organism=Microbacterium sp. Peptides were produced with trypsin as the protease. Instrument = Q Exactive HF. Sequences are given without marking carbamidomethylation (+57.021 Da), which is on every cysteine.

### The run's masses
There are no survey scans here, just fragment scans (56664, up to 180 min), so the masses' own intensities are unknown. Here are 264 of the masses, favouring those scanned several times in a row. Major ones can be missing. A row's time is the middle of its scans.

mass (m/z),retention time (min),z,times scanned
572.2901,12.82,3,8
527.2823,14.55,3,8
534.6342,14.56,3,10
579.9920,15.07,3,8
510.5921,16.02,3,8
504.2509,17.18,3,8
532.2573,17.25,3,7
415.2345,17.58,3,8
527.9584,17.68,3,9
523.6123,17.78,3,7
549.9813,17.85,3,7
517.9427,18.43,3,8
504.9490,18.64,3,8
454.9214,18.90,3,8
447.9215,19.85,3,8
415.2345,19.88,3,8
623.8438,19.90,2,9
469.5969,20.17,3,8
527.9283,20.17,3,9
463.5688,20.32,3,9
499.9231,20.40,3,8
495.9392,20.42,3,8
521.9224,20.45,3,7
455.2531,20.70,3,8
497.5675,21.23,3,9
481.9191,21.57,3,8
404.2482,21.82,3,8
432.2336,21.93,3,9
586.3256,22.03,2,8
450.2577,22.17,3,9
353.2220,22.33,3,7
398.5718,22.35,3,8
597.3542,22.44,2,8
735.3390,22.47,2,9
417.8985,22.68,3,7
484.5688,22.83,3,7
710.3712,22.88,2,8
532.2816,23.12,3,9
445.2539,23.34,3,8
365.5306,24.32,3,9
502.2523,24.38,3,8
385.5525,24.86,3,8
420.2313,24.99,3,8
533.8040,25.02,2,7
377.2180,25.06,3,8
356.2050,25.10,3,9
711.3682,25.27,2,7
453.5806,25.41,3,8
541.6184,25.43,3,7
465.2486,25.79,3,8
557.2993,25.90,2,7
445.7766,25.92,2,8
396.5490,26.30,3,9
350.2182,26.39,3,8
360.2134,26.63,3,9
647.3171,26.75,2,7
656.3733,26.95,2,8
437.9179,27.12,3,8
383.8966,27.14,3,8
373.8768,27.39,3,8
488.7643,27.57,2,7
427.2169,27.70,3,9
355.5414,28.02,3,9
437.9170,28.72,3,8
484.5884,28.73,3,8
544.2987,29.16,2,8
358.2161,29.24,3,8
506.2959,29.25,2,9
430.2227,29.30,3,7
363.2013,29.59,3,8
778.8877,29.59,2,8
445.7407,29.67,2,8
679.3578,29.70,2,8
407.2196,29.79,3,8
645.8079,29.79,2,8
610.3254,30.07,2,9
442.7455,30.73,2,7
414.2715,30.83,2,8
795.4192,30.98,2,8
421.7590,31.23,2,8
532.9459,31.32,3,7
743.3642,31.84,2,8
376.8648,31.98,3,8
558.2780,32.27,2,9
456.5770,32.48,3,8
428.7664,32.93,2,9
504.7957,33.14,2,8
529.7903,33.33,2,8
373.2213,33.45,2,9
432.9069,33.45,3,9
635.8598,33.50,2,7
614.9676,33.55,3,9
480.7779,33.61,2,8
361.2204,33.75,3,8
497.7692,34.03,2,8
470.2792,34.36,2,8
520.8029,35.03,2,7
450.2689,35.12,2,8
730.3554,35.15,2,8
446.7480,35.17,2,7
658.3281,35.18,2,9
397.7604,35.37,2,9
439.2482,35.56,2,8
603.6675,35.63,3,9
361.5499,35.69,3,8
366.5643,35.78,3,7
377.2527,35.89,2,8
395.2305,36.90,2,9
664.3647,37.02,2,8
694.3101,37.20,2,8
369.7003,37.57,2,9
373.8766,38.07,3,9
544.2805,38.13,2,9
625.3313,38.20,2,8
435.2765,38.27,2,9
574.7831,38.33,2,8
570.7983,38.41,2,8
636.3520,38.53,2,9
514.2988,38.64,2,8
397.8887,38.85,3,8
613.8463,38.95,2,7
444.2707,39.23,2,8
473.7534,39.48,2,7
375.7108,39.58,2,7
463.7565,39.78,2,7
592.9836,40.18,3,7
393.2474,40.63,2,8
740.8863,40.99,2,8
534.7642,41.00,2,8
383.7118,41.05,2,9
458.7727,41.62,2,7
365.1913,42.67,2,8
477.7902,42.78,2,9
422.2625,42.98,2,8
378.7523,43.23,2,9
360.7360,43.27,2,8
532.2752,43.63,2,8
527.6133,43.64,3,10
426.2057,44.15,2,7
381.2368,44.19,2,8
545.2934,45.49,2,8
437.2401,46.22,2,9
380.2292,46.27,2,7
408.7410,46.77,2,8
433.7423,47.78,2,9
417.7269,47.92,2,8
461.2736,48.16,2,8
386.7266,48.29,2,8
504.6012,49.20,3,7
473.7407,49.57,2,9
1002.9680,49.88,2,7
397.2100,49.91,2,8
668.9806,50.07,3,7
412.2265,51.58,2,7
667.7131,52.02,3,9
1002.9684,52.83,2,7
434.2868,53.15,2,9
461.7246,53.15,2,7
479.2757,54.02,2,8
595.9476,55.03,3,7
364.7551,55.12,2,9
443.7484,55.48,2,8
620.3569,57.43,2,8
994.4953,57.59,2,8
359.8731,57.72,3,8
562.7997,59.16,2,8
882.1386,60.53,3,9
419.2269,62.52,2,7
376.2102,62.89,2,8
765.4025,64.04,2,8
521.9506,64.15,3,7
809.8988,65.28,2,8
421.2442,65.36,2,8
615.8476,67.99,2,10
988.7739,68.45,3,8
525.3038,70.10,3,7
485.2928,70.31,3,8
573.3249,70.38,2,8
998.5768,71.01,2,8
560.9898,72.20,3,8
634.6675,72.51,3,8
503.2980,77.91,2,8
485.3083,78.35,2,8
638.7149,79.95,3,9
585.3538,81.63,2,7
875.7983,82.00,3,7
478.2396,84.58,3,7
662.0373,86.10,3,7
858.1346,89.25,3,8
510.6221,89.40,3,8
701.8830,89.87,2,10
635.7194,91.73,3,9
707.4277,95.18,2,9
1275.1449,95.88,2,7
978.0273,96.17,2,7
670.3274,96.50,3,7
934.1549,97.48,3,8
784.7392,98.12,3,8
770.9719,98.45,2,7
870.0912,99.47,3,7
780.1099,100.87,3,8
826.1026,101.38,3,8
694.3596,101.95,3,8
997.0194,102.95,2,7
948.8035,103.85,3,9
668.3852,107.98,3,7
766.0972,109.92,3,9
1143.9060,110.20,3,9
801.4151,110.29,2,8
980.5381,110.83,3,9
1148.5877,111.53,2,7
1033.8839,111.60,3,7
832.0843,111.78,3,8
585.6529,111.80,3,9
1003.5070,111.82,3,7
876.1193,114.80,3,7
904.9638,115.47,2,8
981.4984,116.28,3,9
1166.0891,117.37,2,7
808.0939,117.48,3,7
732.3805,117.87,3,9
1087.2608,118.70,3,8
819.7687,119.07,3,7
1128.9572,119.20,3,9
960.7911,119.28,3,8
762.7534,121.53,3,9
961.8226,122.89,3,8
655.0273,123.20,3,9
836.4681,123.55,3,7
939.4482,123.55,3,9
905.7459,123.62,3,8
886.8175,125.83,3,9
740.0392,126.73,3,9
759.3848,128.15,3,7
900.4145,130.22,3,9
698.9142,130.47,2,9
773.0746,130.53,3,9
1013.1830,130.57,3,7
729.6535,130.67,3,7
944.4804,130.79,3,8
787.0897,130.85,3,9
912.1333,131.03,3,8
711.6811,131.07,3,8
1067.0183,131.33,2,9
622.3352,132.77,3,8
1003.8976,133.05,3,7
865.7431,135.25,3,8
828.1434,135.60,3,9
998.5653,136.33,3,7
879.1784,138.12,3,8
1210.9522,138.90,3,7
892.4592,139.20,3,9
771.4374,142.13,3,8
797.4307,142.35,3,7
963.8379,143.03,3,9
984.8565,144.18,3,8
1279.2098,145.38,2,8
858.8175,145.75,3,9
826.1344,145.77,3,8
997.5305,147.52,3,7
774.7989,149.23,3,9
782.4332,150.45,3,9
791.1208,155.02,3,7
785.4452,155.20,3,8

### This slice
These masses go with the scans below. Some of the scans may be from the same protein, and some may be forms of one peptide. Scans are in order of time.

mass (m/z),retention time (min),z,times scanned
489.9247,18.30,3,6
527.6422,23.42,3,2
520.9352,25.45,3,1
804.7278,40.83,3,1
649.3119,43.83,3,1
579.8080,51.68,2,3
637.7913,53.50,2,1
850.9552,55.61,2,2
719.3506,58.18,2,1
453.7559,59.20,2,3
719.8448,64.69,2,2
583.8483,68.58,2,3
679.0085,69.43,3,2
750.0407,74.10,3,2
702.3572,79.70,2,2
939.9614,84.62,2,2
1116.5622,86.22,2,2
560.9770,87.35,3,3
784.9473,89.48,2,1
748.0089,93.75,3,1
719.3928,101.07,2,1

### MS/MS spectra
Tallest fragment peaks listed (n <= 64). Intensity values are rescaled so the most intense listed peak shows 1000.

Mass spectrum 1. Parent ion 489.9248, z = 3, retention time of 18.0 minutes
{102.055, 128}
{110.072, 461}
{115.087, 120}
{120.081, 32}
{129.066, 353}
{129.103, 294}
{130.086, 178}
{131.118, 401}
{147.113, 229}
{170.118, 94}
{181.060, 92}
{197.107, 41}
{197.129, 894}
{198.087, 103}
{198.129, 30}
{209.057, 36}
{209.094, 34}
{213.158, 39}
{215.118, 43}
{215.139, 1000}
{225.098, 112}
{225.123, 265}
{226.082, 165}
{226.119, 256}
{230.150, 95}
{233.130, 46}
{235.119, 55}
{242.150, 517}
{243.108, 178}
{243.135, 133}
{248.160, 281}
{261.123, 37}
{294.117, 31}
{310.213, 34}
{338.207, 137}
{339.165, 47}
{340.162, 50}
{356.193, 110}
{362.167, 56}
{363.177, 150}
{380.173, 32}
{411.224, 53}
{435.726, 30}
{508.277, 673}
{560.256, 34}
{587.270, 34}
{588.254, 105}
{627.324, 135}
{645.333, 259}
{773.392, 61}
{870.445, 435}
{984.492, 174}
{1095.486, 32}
Fragment ions: 147.113 [y1], 248.160 [y2], 411.224 [y3], 508.277 [y4], 645.333 [y5], 773.392 [y6], 870.445 [y7], 435.726 [y7^2+], 984.492 [y8], 243.135 [b2], 129.103 [y1-H2O], 130.086 [y1-NH3], 230.150 [y2-H2O], 197.107 [y3-H2O^2+], 627.324 [y5-H2O], 225.123 [b2-H2O], 338.207 [b3-H2O], 102.055 [a1], 215.139 [a2], 226.119 [PQ internal], 233.130 [PY-CO internal], 235.119 [HP internal], 242.150 [LQ internal], 243.108 [QN internal], 261.123 [PY internal], 340.162 [QNP internal], 356.193 [LQN internal], 363.177 [PQH internal], 110.072 [H immonium]
Proposed peptide: EILQNPQHPYTK
Certainty: weak
Lower-ranked matches: QILENPQHPYTK - very weak
The fragments do not clearly separate these candidates.
From: ABC transporter ATP-binding protein (MLI01_17740, A0A4Y4B7W5, Microbacterium maritypicum), if the peptide is right

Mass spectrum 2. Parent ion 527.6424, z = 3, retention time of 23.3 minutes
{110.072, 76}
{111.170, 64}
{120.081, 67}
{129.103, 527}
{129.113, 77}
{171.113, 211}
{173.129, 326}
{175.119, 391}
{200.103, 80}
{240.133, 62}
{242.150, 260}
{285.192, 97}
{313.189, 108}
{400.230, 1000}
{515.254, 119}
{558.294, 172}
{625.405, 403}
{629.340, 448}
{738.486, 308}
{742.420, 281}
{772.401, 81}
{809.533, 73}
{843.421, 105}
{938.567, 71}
Fragment ions: 175.119 [y1], 400.230 [y3], 515.254 [y4], 772.401 [y6], 843.421 [y7], 625.405 [b5], 738.486 [b6], 809.533 [b7], 938.567 [b8], 129.113 [R immonium]
Proposed peptide: IREILIAEKDPQR
Certainty: very strong
Lower-ranked matches: n/a
From: Serine/threonine protein phosphatase (MLI01_16190, A0A4Y4B8X0, Microbacterium maritypicum)
Looks chimeric with: LGAAIAATNPR/2 at m/z 527.80, with 171.113 [b2], 242.150 [b3], 313.189 [b4], 629.340 [y6], 742.420 [y7]

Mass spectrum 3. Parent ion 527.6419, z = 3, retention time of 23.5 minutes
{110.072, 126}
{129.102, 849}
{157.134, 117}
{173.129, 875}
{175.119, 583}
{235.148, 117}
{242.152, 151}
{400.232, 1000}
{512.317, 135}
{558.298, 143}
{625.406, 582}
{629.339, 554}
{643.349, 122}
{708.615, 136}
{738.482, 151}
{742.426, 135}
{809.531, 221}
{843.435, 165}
Same precursor as scan 2 and at about the same time. Shared peaks include that scan's b5, b6, b7, y1, y3 and y7.
Fragment ions: 175.119 [y1], 400.232 [y3], 643.349 [y5], 843.435 [y7], 512.317 [b4], 625.406 [b5], 738.482 [b6], 809.531 [b7]
Proposed peptide: IREILIAEKDPQR
Certainty: very strong
Lower-ranked matches: n/a
From: Serine/threonine protein phosphatase (MLI01_16190, A0A4Y4B8X0, Microbacterium maritypicum)
Looks chimeric with: LGAAIAATNPR/2 at m/z 527.80, with 242.152 [b3], 558.298 [y5], 629.339 [y6], 742.426 [y7]

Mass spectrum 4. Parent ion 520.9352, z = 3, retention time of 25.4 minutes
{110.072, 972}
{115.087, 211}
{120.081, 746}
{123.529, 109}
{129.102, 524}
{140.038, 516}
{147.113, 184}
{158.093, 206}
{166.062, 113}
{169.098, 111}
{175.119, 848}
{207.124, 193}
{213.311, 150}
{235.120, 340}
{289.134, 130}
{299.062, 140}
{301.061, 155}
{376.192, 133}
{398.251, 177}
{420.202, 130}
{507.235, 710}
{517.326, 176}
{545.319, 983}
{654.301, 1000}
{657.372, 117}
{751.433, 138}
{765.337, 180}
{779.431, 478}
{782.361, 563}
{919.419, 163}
Fragment ions: 175.119 [y1], 420.202 [y4], 507.235 [y5], 654.301 [y6], 782.361 [y7], 919.419 [y8], 398.251 [b3], 545.319 [b4], 779.431 [b6], 158.093 [y1-NH3], 289.134 [y2-NH3], 765.337 [y7-NH3], 517.326 [a4], 751.433 [a6], 207.124 [PH-CO internal], 235.120 [PH internal], 110.072 [H immonium], 120.081 [F immonium]
Proposed peptide: LRQFPHQFSGGMR
Certainty: very strong
Lower-ranked matches: n/a
From: ABC transporter ATP-binding protein (MLI01_17740, A0A4Y4B7W5, Microbacterium maritypicum)

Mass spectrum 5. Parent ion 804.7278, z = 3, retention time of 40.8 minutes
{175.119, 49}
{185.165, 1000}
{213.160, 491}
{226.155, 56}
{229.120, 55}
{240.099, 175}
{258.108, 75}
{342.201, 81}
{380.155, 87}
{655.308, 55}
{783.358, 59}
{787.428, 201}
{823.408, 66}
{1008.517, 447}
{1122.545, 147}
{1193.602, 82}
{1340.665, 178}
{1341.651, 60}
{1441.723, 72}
Fragment ions: 175.119 [y1], 655.308 [y5], 783.358 [y6], 1008.517 [y8], 1122.545 [y9], 1193.602 [y10], 1340.665 [y11], 1441.723 [y12], 213.160 [b2], 342.201 [b3], 185.165 [a2], 226.155 [PK internal], 229.120 [VE internal], 240.099 [EQ-H2O internal], 258.108 [EQ internal]
Proposed peptide: IVEQGTVDETFANPKQEYTSR
Certainty: very strong
Lower-ranked matches: n/a
From: ABC transporter ATP-binding protein (MLI01_17740, A0A4Y4B7W5, Microbacterium maritypicum)

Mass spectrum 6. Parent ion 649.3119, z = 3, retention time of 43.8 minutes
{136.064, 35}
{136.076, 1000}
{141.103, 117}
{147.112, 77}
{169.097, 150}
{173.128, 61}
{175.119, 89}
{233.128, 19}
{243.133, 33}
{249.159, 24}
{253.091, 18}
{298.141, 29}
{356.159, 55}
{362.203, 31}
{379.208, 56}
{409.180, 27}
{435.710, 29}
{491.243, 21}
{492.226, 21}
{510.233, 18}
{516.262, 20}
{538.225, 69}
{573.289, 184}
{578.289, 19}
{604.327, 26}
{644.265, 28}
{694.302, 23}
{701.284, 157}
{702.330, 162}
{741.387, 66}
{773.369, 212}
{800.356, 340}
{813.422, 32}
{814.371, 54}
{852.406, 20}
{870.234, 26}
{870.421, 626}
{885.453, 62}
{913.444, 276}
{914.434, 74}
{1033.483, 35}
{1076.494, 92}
Fragment ions: 175.119 [y1], 379.208 [y3], 516.262 [y4], 573.289 [y5], 702.330 [y6], 773.369 [y7], 870.421 [y8], 435.710 [y8^2+], 1033.483 [y9], 409.180 [b4], 538.225 [b5], 701.284 [b6], 800.356 [b7], 913.444 [b8], 1076.494 [b9], 852.406 [y8-H2O], 510.233 [a5], 141.103 [PA-CO internal], 169.097 [PA internal], 253.091 [DH internal], 298.141 [PAE internal], 136.076 [Y immonium]
Proposed peptide: GVDHEYVLYPAEGHGFR
Certainty: very strong
Lower-ranked matches: n/a

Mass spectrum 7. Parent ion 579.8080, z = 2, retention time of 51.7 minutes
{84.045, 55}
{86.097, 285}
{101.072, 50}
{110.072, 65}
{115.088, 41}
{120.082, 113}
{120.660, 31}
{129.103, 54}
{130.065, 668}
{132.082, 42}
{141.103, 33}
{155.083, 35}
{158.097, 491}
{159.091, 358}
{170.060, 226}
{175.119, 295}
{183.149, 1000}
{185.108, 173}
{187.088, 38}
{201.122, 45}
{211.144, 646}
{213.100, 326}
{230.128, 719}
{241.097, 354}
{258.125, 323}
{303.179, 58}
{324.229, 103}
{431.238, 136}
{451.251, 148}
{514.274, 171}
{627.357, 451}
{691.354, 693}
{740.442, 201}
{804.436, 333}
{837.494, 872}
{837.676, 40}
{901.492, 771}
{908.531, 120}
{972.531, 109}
Fragment ions: 175.119 [y1], 303.179 [y2], 431.238 [y3], 691.354 [y5], 804.436 [y6], 901.492 [y7], 451.251 [y7^2+], 972.531 [y8], 258.125 [b2], 514.274 [y4-CH4SO], 627.357 [y5-CH4SO], 740.442 [y6-CH4SO], 837.494 [y7-CH4SO], 908.531 [y8-CH4SO], 230.128 [a2], 324.229 [PLL internal], 84.045 [Q-NH3 immonium], 86.097 [L/I immonium], 101.072 [Q immonium], 159.091 [W immonium]
Proposed peptide: WAPLLM[+15.9949]QQR
Certainty: very strong
Lower-ranked matches: n/a
From: Probable malate:quinone oxidoreductase (mqo, A0A4Y4B1B1, Microbacterium maritypicum)

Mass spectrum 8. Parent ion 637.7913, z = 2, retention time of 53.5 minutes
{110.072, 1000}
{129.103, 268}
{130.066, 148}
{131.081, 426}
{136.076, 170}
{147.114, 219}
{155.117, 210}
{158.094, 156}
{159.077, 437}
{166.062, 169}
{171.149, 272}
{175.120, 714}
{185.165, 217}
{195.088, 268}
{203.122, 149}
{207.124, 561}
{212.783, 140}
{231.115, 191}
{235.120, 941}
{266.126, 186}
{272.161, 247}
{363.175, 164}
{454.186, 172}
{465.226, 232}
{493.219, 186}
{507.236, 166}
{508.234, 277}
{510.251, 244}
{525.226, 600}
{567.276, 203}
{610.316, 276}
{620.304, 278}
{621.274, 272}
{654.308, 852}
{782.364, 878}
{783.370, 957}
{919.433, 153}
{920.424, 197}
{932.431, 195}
Relative to scan 4, this peptide measures about 286.22 Da lighter. Shared peaks include scan 4's y1, y5, y6, y7 and y8. Moved by the same mass: that scan's b6 to 493.219 (b4 here).
Fragment ions: 175.120 [y1], 363.175 [y3], 507.236 [y5], 654.308 [y6], 782.364 [y7], 919.433 [y8], 493.219 [b4], 621.274 [b5], 158.094 [y1-NH3], 231.115 [a2], 465.226 [a4], 510.251 [FPHQ internal], 110.072 [H immonium]
Proposed peptide: [-17.0265]-QFPHQFSGGMR
Certainty: very strong
Lower-ranked matches: n/a
From: ABC transporter ATP-binding protein (MLI01_17740, A0A4Y4B7W5, Microbacterium maritypicum)

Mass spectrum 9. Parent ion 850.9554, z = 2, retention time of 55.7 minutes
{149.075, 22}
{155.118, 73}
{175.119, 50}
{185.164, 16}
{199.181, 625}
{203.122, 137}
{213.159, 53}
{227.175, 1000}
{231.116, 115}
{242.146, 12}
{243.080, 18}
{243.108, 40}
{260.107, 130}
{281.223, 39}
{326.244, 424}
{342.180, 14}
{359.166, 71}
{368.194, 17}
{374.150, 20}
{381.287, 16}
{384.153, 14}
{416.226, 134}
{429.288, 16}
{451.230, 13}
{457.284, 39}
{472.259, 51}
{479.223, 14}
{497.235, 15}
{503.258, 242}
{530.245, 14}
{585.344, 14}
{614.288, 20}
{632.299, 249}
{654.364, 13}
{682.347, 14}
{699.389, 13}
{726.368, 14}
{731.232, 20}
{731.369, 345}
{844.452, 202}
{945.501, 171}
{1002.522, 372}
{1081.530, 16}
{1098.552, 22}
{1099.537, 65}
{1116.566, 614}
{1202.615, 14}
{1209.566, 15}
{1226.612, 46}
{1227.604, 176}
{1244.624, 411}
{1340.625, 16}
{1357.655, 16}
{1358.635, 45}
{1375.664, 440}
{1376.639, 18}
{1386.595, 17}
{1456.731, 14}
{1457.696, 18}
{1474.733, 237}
Fragment ions: 175.119 [y1], 416.226 [y4], 503.258 [y5], 632.299 [y6], 731.369 [y7], 844.452 [y8], 945.501 [y9], 1002.522 [y10], 1116.566 [y11], 1244.624 [y12], 1375.664 [y13], 1474.733 [y14], 227.175 [b2], 326.244 [b3], 457.284 [b4], 585.344 [b5], 699.389 [b6], 342.180 [y3-NH3], 614.288 [y6-H2O], 1098.552 [y11-H2O], 1099.537 [y11-NH3], 1226.612 [y12-H2O], 1227.604 [y12-NH3], 1357.655 [y13-H2O], 1358.635 [y13-NH3], 1456.731 [y14-H2O], 1457.696 [y14-NH3], 199.181 [a2], 429.288 [a4], 185.164 [IV-CO internal], 203.122 [VM-CO internal], 213.159 [IV internal], 231.116 [VM internal], 243.108 [QN internal], 260.107 [MQ internal], 374.150 [MQN internal], 472.259 [IVMQ internal]
Proposed peptide: LIVMQNGTIVESGPSR
Certainty: very strong
Lower-ranked matches: n/a
From: ABC transporter ATP-binding protein (MLI01_17740, A0A4Y4B7W5, Microbacterium maritypicum)

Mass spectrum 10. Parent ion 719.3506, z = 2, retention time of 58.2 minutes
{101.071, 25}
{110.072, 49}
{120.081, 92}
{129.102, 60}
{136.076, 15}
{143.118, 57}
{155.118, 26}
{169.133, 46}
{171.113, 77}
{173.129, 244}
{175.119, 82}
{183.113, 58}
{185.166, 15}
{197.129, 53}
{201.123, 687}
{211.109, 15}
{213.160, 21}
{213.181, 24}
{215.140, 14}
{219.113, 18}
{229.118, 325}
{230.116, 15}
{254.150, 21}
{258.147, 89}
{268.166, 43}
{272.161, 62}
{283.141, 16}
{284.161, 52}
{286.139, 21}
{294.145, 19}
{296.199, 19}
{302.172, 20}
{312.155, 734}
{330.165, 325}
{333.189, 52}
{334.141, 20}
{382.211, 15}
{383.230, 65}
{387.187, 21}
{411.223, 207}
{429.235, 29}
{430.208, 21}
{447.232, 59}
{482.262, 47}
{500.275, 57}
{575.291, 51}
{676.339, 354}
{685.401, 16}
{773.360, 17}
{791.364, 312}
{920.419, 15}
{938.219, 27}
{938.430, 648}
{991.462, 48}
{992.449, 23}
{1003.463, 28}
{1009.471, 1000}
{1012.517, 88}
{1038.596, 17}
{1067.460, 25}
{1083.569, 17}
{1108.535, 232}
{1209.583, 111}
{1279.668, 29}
Fragment ions: 175.119 [y1], 333.189 [y3], 447.232 [y4], 575.291 [y5], 676.339 [y6], 791.364 [y7], 938.430 [y8], 1009.471 [y9], 1108.535 [y10], 1209.583 [y11], 229.118 [b2], 330.165 [b3], 429.235 [b4], 500.275 [b5], 991.462 [b9], 430.208 [y4-NH3], 773.360 [y7-H2O], 920.419 [y8-H2O], 992.449 [y9-NH3], 211.109 [b2-H2O], 312.155 [b3-H2O], 411.223 [b4-H2O], 482.262 [b5-H2O], 201.123 [a2], 302.172 [a3], 143.118 [VA-CO internal], 171.113 [VA internal], 197.129 [LT-H2O internal], 215.140 [LT internal], 219.113 [AF internal], 230.116 [TQ internal], 254.150 [TVA-H2O internal], 272.161 [TVA internal], 334.141 [AFD internal], 101.071 [Q immonium], 120.081 [F immonium]
Proposed peptide: DLTVAFDTQNGTR
Certainty: very strong
Lower-ranked matches: n/a
From: ABC transporter ATP-binding protein (MLI01_17740, A0A4Y4B7W5, Microbacterium maritypicum)

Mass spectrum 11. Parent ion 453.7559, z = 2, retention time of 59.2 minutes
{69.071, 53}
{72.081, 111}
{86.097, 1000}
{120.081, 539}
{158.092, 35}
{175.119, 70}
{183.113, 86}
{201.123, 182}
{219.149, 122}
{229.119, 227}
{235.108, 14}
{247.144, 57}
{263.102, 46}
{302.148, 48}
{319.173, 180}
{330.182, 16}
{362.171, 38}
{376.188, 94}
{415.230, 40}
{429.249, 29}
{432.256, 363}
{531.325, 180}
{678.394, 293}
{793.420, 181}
Fragment ions: 175.119 [y1], 319.173 [y3], 432.256 [y4], 531.325 [y5], 678.394 [y6], 793.420 [y7], 229.119 [b2], 376.188 [b3], 158.092 [y1-NH3], 302.148 [y3-NH3], 415.230 [y4-NH3], 201.123 [a2], 219.149 [FV-CO internal], 235.108 [DF-CO internal], 247.144 [FV internal], 263.102 [DF internal], 362.171 [DFV internal], 72.081 [V immonium], 86.097 [L/I immonium], 120.081 [F immonium]
Proposed peptide: IDFVLGSR
Certainty: very strong
Lower-ranked matches: n/a
From: Exodeoxyribonuclease III (PWF71_15720, A0AAJ5VAL3, Microbacterium maritypicum)

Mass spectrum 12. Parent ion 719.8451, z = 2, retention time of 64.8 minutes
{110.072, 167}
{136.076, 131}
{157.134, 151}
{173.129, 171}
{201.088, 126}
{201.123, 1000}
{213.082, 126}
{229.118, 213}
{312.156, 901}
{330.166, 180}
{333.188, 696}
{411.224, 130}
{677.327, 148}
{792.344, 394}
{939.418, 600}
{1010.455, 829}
Relative to scan 10, the neutral mass is about 0.99 Da heavier. Recurring here: that scan's b2, b3 and y3. Moved by the same mass: that scan's y6 to 677.327, y7 to 792.344, y8 to 939.418, y9 to 1010.455.
Fragment ions: 333.188 [y3], 677.327 [y6], 792.344 [y7], 939.418 [y8], 1010.455 [y9], 229.118 [b2], 330.166 [b3], 312.156 [b3-H2O], 411.224 [b4-H2O], 201.123 [a2]
Proposed peptide: DLTVAFDTQN[+0.9840]GTR
Certainty: strong
Lower-ranked matches: n/a
From: ABC transporter ATP-binding protein (MLI01_17740, A0A4Y4B7W5, Microbacterium maritypicum)

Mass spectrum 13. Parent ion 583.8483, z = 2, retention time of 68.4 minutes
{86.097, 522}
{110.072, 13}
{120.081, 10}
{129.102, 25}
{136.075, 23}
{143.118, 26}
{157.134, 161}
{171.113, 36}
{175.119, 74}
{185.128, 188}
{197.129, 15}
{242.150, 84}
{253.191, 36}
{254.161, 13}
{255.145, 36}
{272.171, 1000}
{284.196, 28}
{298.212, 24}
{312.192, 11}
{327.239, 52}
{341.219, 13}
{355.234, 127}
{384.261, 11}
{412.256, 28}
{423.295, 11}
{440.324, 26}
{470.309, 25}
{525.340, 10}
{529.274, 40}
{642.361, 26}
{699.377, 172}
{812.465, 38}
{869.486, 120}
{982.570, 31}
Fragment ions: 175.119 [y1], 272.171 [y2], 529.274 [y5], 642.361 [y6], 699.377 [y7], 812.465 [y8], 869.486 [y9], 982.570 [y10], 185.128 [b2], 298.212 [b3], 355.234 [b4], 525.340 [b6], 254.161 [y2-H2O], 255.145 [y2-NH3], 157.134 [a2], 327.239 [a4], 143.118 [IG-CO internal], 171.113 [IG internal], 242.150 [GLA internal], 284.196 [LIG internal], 341.219 [IGIG internal], 86.097 [L/I immonium]
Proposed peptide: ALIGIGLAADPR
Certainty: very strong
Lower-ranked matches: n/a
From: ABC transporter ATP-binding protein (MLI01_17740, A0A4Y4B7W5, Microbacterium maritypicum)

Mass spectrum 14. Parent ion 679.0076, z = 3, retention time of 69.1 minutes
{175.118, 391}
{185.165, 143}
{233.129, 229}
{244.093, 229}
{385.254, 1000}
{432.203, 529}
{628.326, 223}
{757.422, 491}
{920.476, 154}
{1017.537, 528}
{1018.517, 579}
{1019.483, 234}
Fragment ions: 175.118 [y1], 385.254 [y3], 757.422 [y7], 920.476 [y8], 1017.537 [y9], 432.203 [b3], 628.326 [b5], 244.093 [QD internal]
Proposed peptide: RM[+15.9949]QPVFQDPYGSLDPLR
Certainty: strong
Lower-ranked matches: n/a
From: ABC transporter ATP-binding protein (MLI01_17740, A0A4Y4B7W5, Microbacterium maritypicum)

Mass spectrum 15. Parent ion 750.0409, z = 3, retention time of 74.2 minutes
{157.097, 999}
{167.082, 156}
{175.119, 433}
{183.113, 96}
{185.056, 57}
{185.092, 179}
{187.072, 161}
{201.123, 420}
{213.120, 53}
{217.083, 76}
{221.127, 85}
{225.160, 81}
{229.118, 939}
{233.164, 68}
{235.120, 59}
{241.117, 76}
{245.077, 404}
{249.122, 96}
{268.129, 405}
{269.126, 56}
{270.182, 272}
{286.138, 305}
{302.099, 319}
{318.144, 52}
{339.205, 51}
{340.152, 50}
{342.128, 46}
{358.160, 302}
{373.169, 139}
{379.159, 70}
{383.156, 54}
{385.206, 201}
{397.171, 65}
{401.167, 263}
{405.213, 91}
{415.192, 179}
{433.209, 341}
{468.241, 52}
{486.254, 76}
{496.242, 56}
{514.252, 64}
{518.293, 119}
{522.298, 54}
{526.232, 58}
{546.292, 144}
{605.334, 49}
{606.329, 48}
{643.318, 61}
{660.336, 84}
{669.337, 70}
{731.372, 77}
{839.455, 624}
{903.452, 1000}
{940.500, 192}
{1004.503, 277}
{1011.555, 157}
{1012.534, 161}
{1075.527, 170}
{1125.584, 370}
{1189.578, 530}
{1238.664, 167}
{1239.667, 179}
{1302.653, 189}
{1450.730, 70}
Fragment ions: 175.119 [y1], 522.298 [y4], 669.337 [y5], 903.452 [y7], 1004.503 [y8], 1075.527 [y9], 1189.578 [y10], 1302.653 [y11], 157.097 [b2], 270.182 [b3], 385.206 [b4], 514.252 [b5], 839.455 [y7-CH4SO], 940.500 [y8-CH4SO], 1125.584 [y10-CH4SO], 1238.664 [y11-CH4SO], 643.318 [y11-NH3^2+], 496.242 [b5-H2O], 486.254 [a5], 268.129 [PST-H2O internal], 286.138 [PST internal], 340.152 [LDE-H2O internal], 342.128 [DEP internal], 358.160 [LDE internal], 433.209 [PSTF internal], 546.292 [PSTFI internal], 660.336 [PSTFIN internal], 1239.667 [y11-CH4SO isotope]
Proposed peptide: GVLDEPSTFINATPHM[+15.9949]TFVR
Certainty: very strong
Lower-ranked matches: n/a
From: a variant or close relative of Probable malate:quinone oxidoreductase (mqo, A0A4Y4B1B1, Microbacterium maritypicum)

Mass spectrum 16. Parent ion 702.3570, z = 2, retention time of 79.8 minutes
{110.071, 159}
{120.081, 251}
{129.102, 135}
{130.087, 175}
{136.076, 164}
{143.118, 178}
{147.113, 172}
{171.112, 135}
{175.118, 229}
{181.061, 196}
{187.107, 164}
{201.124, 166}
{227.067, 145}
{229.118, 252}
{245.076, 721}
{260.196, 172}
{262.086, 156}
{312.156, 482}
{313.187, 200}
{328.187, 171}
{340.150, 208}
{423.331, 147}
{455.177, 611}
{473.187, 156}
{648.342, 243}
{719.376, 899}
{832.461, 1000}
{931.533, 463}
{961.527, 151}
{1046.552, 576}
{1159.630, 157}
Fragment ions: 147.113 [y1], 260.196 [y2], 648.342 [y5], 719.376 [y6], 832.461 [y7], 931.533 [y8], 1046.552 [y9], 1159.630 [y10], 245.076 [b2], 473.187 [b4], 129.102 [y1-H2O], 130.087 [y1-NH3], 227.067 [b2-H2O], 340.150 [b3-H2O], 455.177 [b4-H2O], 201.124 [DI-CO internal], 229.118 [DI internal], 328.187 [IDV internal]
Proposed peptide: EDIDVLAMQEIK
Certainty: very strong
Lower-ranked matches: n/a
From: Exodeoxyribonuclease III (PWF71_15720, A0AAJ5VAL3, Microbacterium maritypicum)

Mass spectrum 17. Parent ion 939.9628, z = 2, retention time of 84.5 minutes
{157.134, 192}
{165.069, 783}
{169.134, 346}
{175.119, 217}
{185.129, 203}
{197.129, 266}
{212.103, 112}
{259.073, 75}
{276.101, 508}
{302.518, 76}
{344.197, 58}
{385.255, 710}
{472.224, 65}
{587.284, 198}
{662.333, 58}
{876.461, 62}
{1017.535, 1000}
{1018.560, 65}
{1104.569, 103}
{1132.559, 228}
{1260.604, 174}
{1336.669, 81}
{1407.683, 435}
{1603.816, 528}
Relative to scan 14, the neutral mass is about 156.09 Da lighter. Recurring here: scan 14's y1, y3 and y9. Moved by the same mass: that scan's b5 to 472.224 (b4 here).
Fragment ions: 175.119 [y1], 385.255 [y3], 1017.535 [y9], 1132.559 [y10], 1260.604 [y11], 1407.683 [y12], 1603.816 [y14], 276.101 [b2], 472.224 [b4], 212.103 [b2-CH4SO], 259.073 [b2-NH3], 169.134 [PV-CO internal], 197.129 [PV internal], 344.197 [PVF internal], 587.284 [PVFQD internal]
Proposed peptide: M[+15.9949]QPVFQDPYGSLDPLR
Certainty: strong
Lower-ranked matches: n/a
From: ABC transporter ATP-binding protein (MLI01_17740, A0A4Y4B7W5, Microbacterium maritypicum)

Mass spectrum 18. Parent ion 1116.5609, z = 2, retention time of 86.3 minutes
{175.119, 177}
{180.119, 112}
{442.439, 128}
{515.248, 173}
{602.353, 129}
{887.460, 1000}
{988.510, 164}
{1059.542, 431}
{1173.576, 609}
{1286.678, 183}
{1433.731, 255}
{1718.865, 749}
Relative to scan 15, the neutral mass is about 15.99 Da lighter. Recurring here: that scan's y1. Shifted by that mass: that scan's y7 to 887.460, y8 to 988.510, y11 to 1286.678.
Fragment ions: 175.119 [y1], 887.460 [y7], 988.510 [y8], 1286.678 [y11], 1433.731 [y12], 1718.865 [y15], 1059.542 [b10], 1173.576 [b11]
Proposed peptide: GVLDEPSTFINATPHMTFVR
Certainty: strong
Lower-ranked matches: n/a
From: a variant or close relative of Probable malate:quinone oxidoreductase (mqo, A0A4Y4B1B1, Microbacterium maritypicum)

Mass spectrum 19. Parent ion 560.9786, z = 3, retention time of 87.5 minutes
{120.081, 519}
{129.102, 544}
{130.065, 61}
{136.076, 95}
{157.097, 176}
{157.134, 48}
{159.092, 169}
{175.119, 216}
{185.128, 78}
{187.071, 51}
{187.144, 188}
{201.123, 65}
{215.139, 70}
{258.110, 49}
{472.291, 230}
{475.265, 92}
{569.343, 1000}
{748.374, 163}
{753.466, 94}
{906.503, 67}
Fragment ions: 175.119 [y1], 472.291 [y4], 569.343 [y5], 753.466 [y7], 157.097 [b2], 129.102 [a2], 157.134 [LA-CO internal], 185.128 [LA internal], 187.144 [TL-CO internal], 201.123 [TV internal], 215.139 [TL internal]
Proposed peptide: GVETLEDLAAIPPTVR
Certainty: strong
Lower-ranked matches: n/a
From: ABC transporter ATP-binding protein (MLI01_17740, A0A4Y4B7W5, Microbacterium maritypicum)

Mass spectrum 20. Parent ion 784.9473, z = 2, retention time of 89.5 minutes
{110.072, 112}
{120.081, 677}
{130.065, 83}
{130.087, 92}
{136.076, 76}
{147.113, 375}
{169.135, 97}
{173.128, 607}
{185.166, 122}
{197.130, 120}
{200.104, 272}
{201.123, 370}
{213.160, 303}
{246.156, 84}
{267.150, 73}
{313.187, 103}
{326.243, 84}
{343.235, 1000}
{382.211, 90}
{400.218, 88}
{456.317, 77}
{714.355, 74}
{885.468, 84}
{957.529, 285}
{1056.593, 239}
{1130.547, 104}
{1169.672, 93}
Fragment ions: 147.113 [y1], 343.235 [y3], 456.317 [y4], 957.529 [y9], 1056.593 [y10], 1169.672 [y11], 201.123 [b2], 400.218 [b4], 130.087 [y1-NH3], 382.211 [b4-H2O], 173.128 [a2], 169.135 [PV-CO internal], 185.166 [LV-CO internal], 197.130 [PV internal], 200.104 [AQ internal], 213.160 [LV internal], 313.187 [IAQ internal]
Proposed peptide: SIAQLVDSGELIPVK
Certainty: very strong
Lower-ranked matches: n/a

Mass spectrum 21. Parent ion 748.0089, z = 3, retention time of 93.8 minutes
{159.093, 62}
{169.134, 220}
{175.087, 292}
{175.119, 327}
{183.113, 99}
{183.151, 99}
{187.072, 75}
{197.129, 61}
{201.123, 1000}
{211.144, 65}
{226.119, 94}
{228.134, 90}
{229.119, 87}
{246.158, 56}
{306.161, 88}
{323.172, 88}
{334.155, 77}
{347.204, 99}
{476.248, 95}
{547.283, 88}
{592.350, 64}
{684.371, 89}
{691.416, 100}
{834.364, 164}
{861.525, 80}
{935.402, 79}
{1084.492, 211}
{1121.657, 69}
Fragment ions: none
Proposed peptide: not identified

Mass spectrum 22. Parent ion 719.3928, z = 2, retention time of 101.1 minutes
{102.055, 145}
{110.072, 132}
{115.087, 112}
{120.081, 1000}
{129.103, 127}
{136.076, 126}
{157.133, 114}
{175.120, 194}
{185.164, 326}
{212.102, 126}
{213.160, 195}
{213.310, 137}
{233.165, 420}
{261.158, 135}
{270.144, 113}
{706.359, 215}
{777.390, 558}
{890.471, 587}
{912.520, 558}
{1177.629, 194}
Fragment ions: 175.120 [y1], 706.359 [y6], 777.390 [y7], 890.471 [y8], 1177.629 [y11], 261.158 [b2], 233.165 [a2], 185.164 [VL-CO internal], 213.160 [VL internal], 102.055 [E immonium], 120.081 [F immonium]
Proposed peptide: FLSTVLAGLMTER
Certainty: strong
Lower-ranked matches: n/a

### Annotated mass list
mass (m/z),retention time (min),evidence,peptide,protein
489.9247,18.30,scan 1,EILQNPQHPYTK (uncertain),"ABC transporter ATP-binding protein (A0A4Y4B7W5), if the peptide is right"
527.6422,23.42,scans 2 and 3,IREILIAEKDPQR,Serine/threonine protein phosphatase (A0A4Y4B8X0)
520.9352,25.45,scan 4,LRQFPHQFSGGMR,ABC transporter ATP-binding protein (A0A4Y4B7W5)
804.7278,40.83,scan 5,IVEQGTVDETFANPKQEYTSR,ABC transporter ATP-binding protein (A0A4Y4B7W5)
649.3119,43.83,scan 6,GVDHEYVLYPAEGHGFR,-
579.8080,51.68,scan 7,WAPLLM[+15.9949]QQR,mqo
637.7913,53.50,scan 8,[-17.0265]-QFPHQFSGGMR,ABC transporter ATP-binding protein (A0A4Y4B7W5)
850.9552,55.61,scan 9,LIVMQNGTIVESGPSR,ABC transporter ATP-binding protein (A0A4Y4B7W5)
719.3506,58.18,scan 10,DLTVAFDTQNGTR,ABC transporter ATP-binding protein (A0A4Y4B7W5)
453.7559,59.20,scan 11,IDFVLGSR,Exodeoxyribonuclease III (A0AAJ5VAL3)
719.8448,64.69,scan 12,DLTVAFDTQN[+0.9840]GTR,ABC transporter ATP-binding protein (A0A4Y4B7W5)
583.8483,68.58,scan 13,ALIGIGLAADPR,ABC transporter ATP-binding protein (A0A4Y4B7W5)
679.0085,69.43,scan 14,RM[+15.9949]QPVFQDPYGSLDPLR,ABC transporter ATP-binding protein (A0A4Y4B7W5)
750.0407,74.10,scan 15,GVLDEPSTFINATPHM[+15.9949]TFVR,a variant or close relative of mqo
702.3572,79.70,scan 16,EDIDVLAMQEIK,Exodeoxyribonuclease III (A0AAJ5VAL3)
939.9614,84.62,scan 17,M[+15.9949]QPVFQDPYGSLDPLR,ABC transporter ATP-binding protein (A0A4Y4B7W5)
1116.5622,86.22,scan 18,GVLDEPSTFINATPHMTFVR,a variant or close relative of mqo
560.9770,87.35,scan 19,GVETLEDLAAIPPTVR,ABC transporter ATP-binding protein (A0A4Y4B7W5)
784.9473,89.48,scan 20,SIAQLVDSGELIPVK,-
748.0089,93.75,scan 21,unlabelled,-
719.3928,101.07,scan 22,FLSTVLAGLMTER,-

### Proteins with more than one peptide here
- Scans 4, 5, 8, 9, 10, 12, 13, 14, 17 and 19: 9 peptides of ABC transporter ATP-binding protein (MLI01_17740, A0A4Y4B7W5, Microbacterium maritypicum). These scans cover residues 13-25, 153-165, 168-179, 230-245, 279-294, 379-395 and 519-539 of its 554 residues. Scan 1 may belong here too.
- Scans 7, 15 and 18: 2 peptides of Probable malate:quinone oxidoreductase (mqo, A0A4Y4B1B1, Microbacterium maritypicum) or of its close relatives.
- Scans 11 and 16: 2 peptides of Exodeoxyribonuclease III (PWF71_15720, A0AAJ5VAL3, Microbacterium maritypicum). These scans cover residues 25-36 and 227-234 of its 281 residues.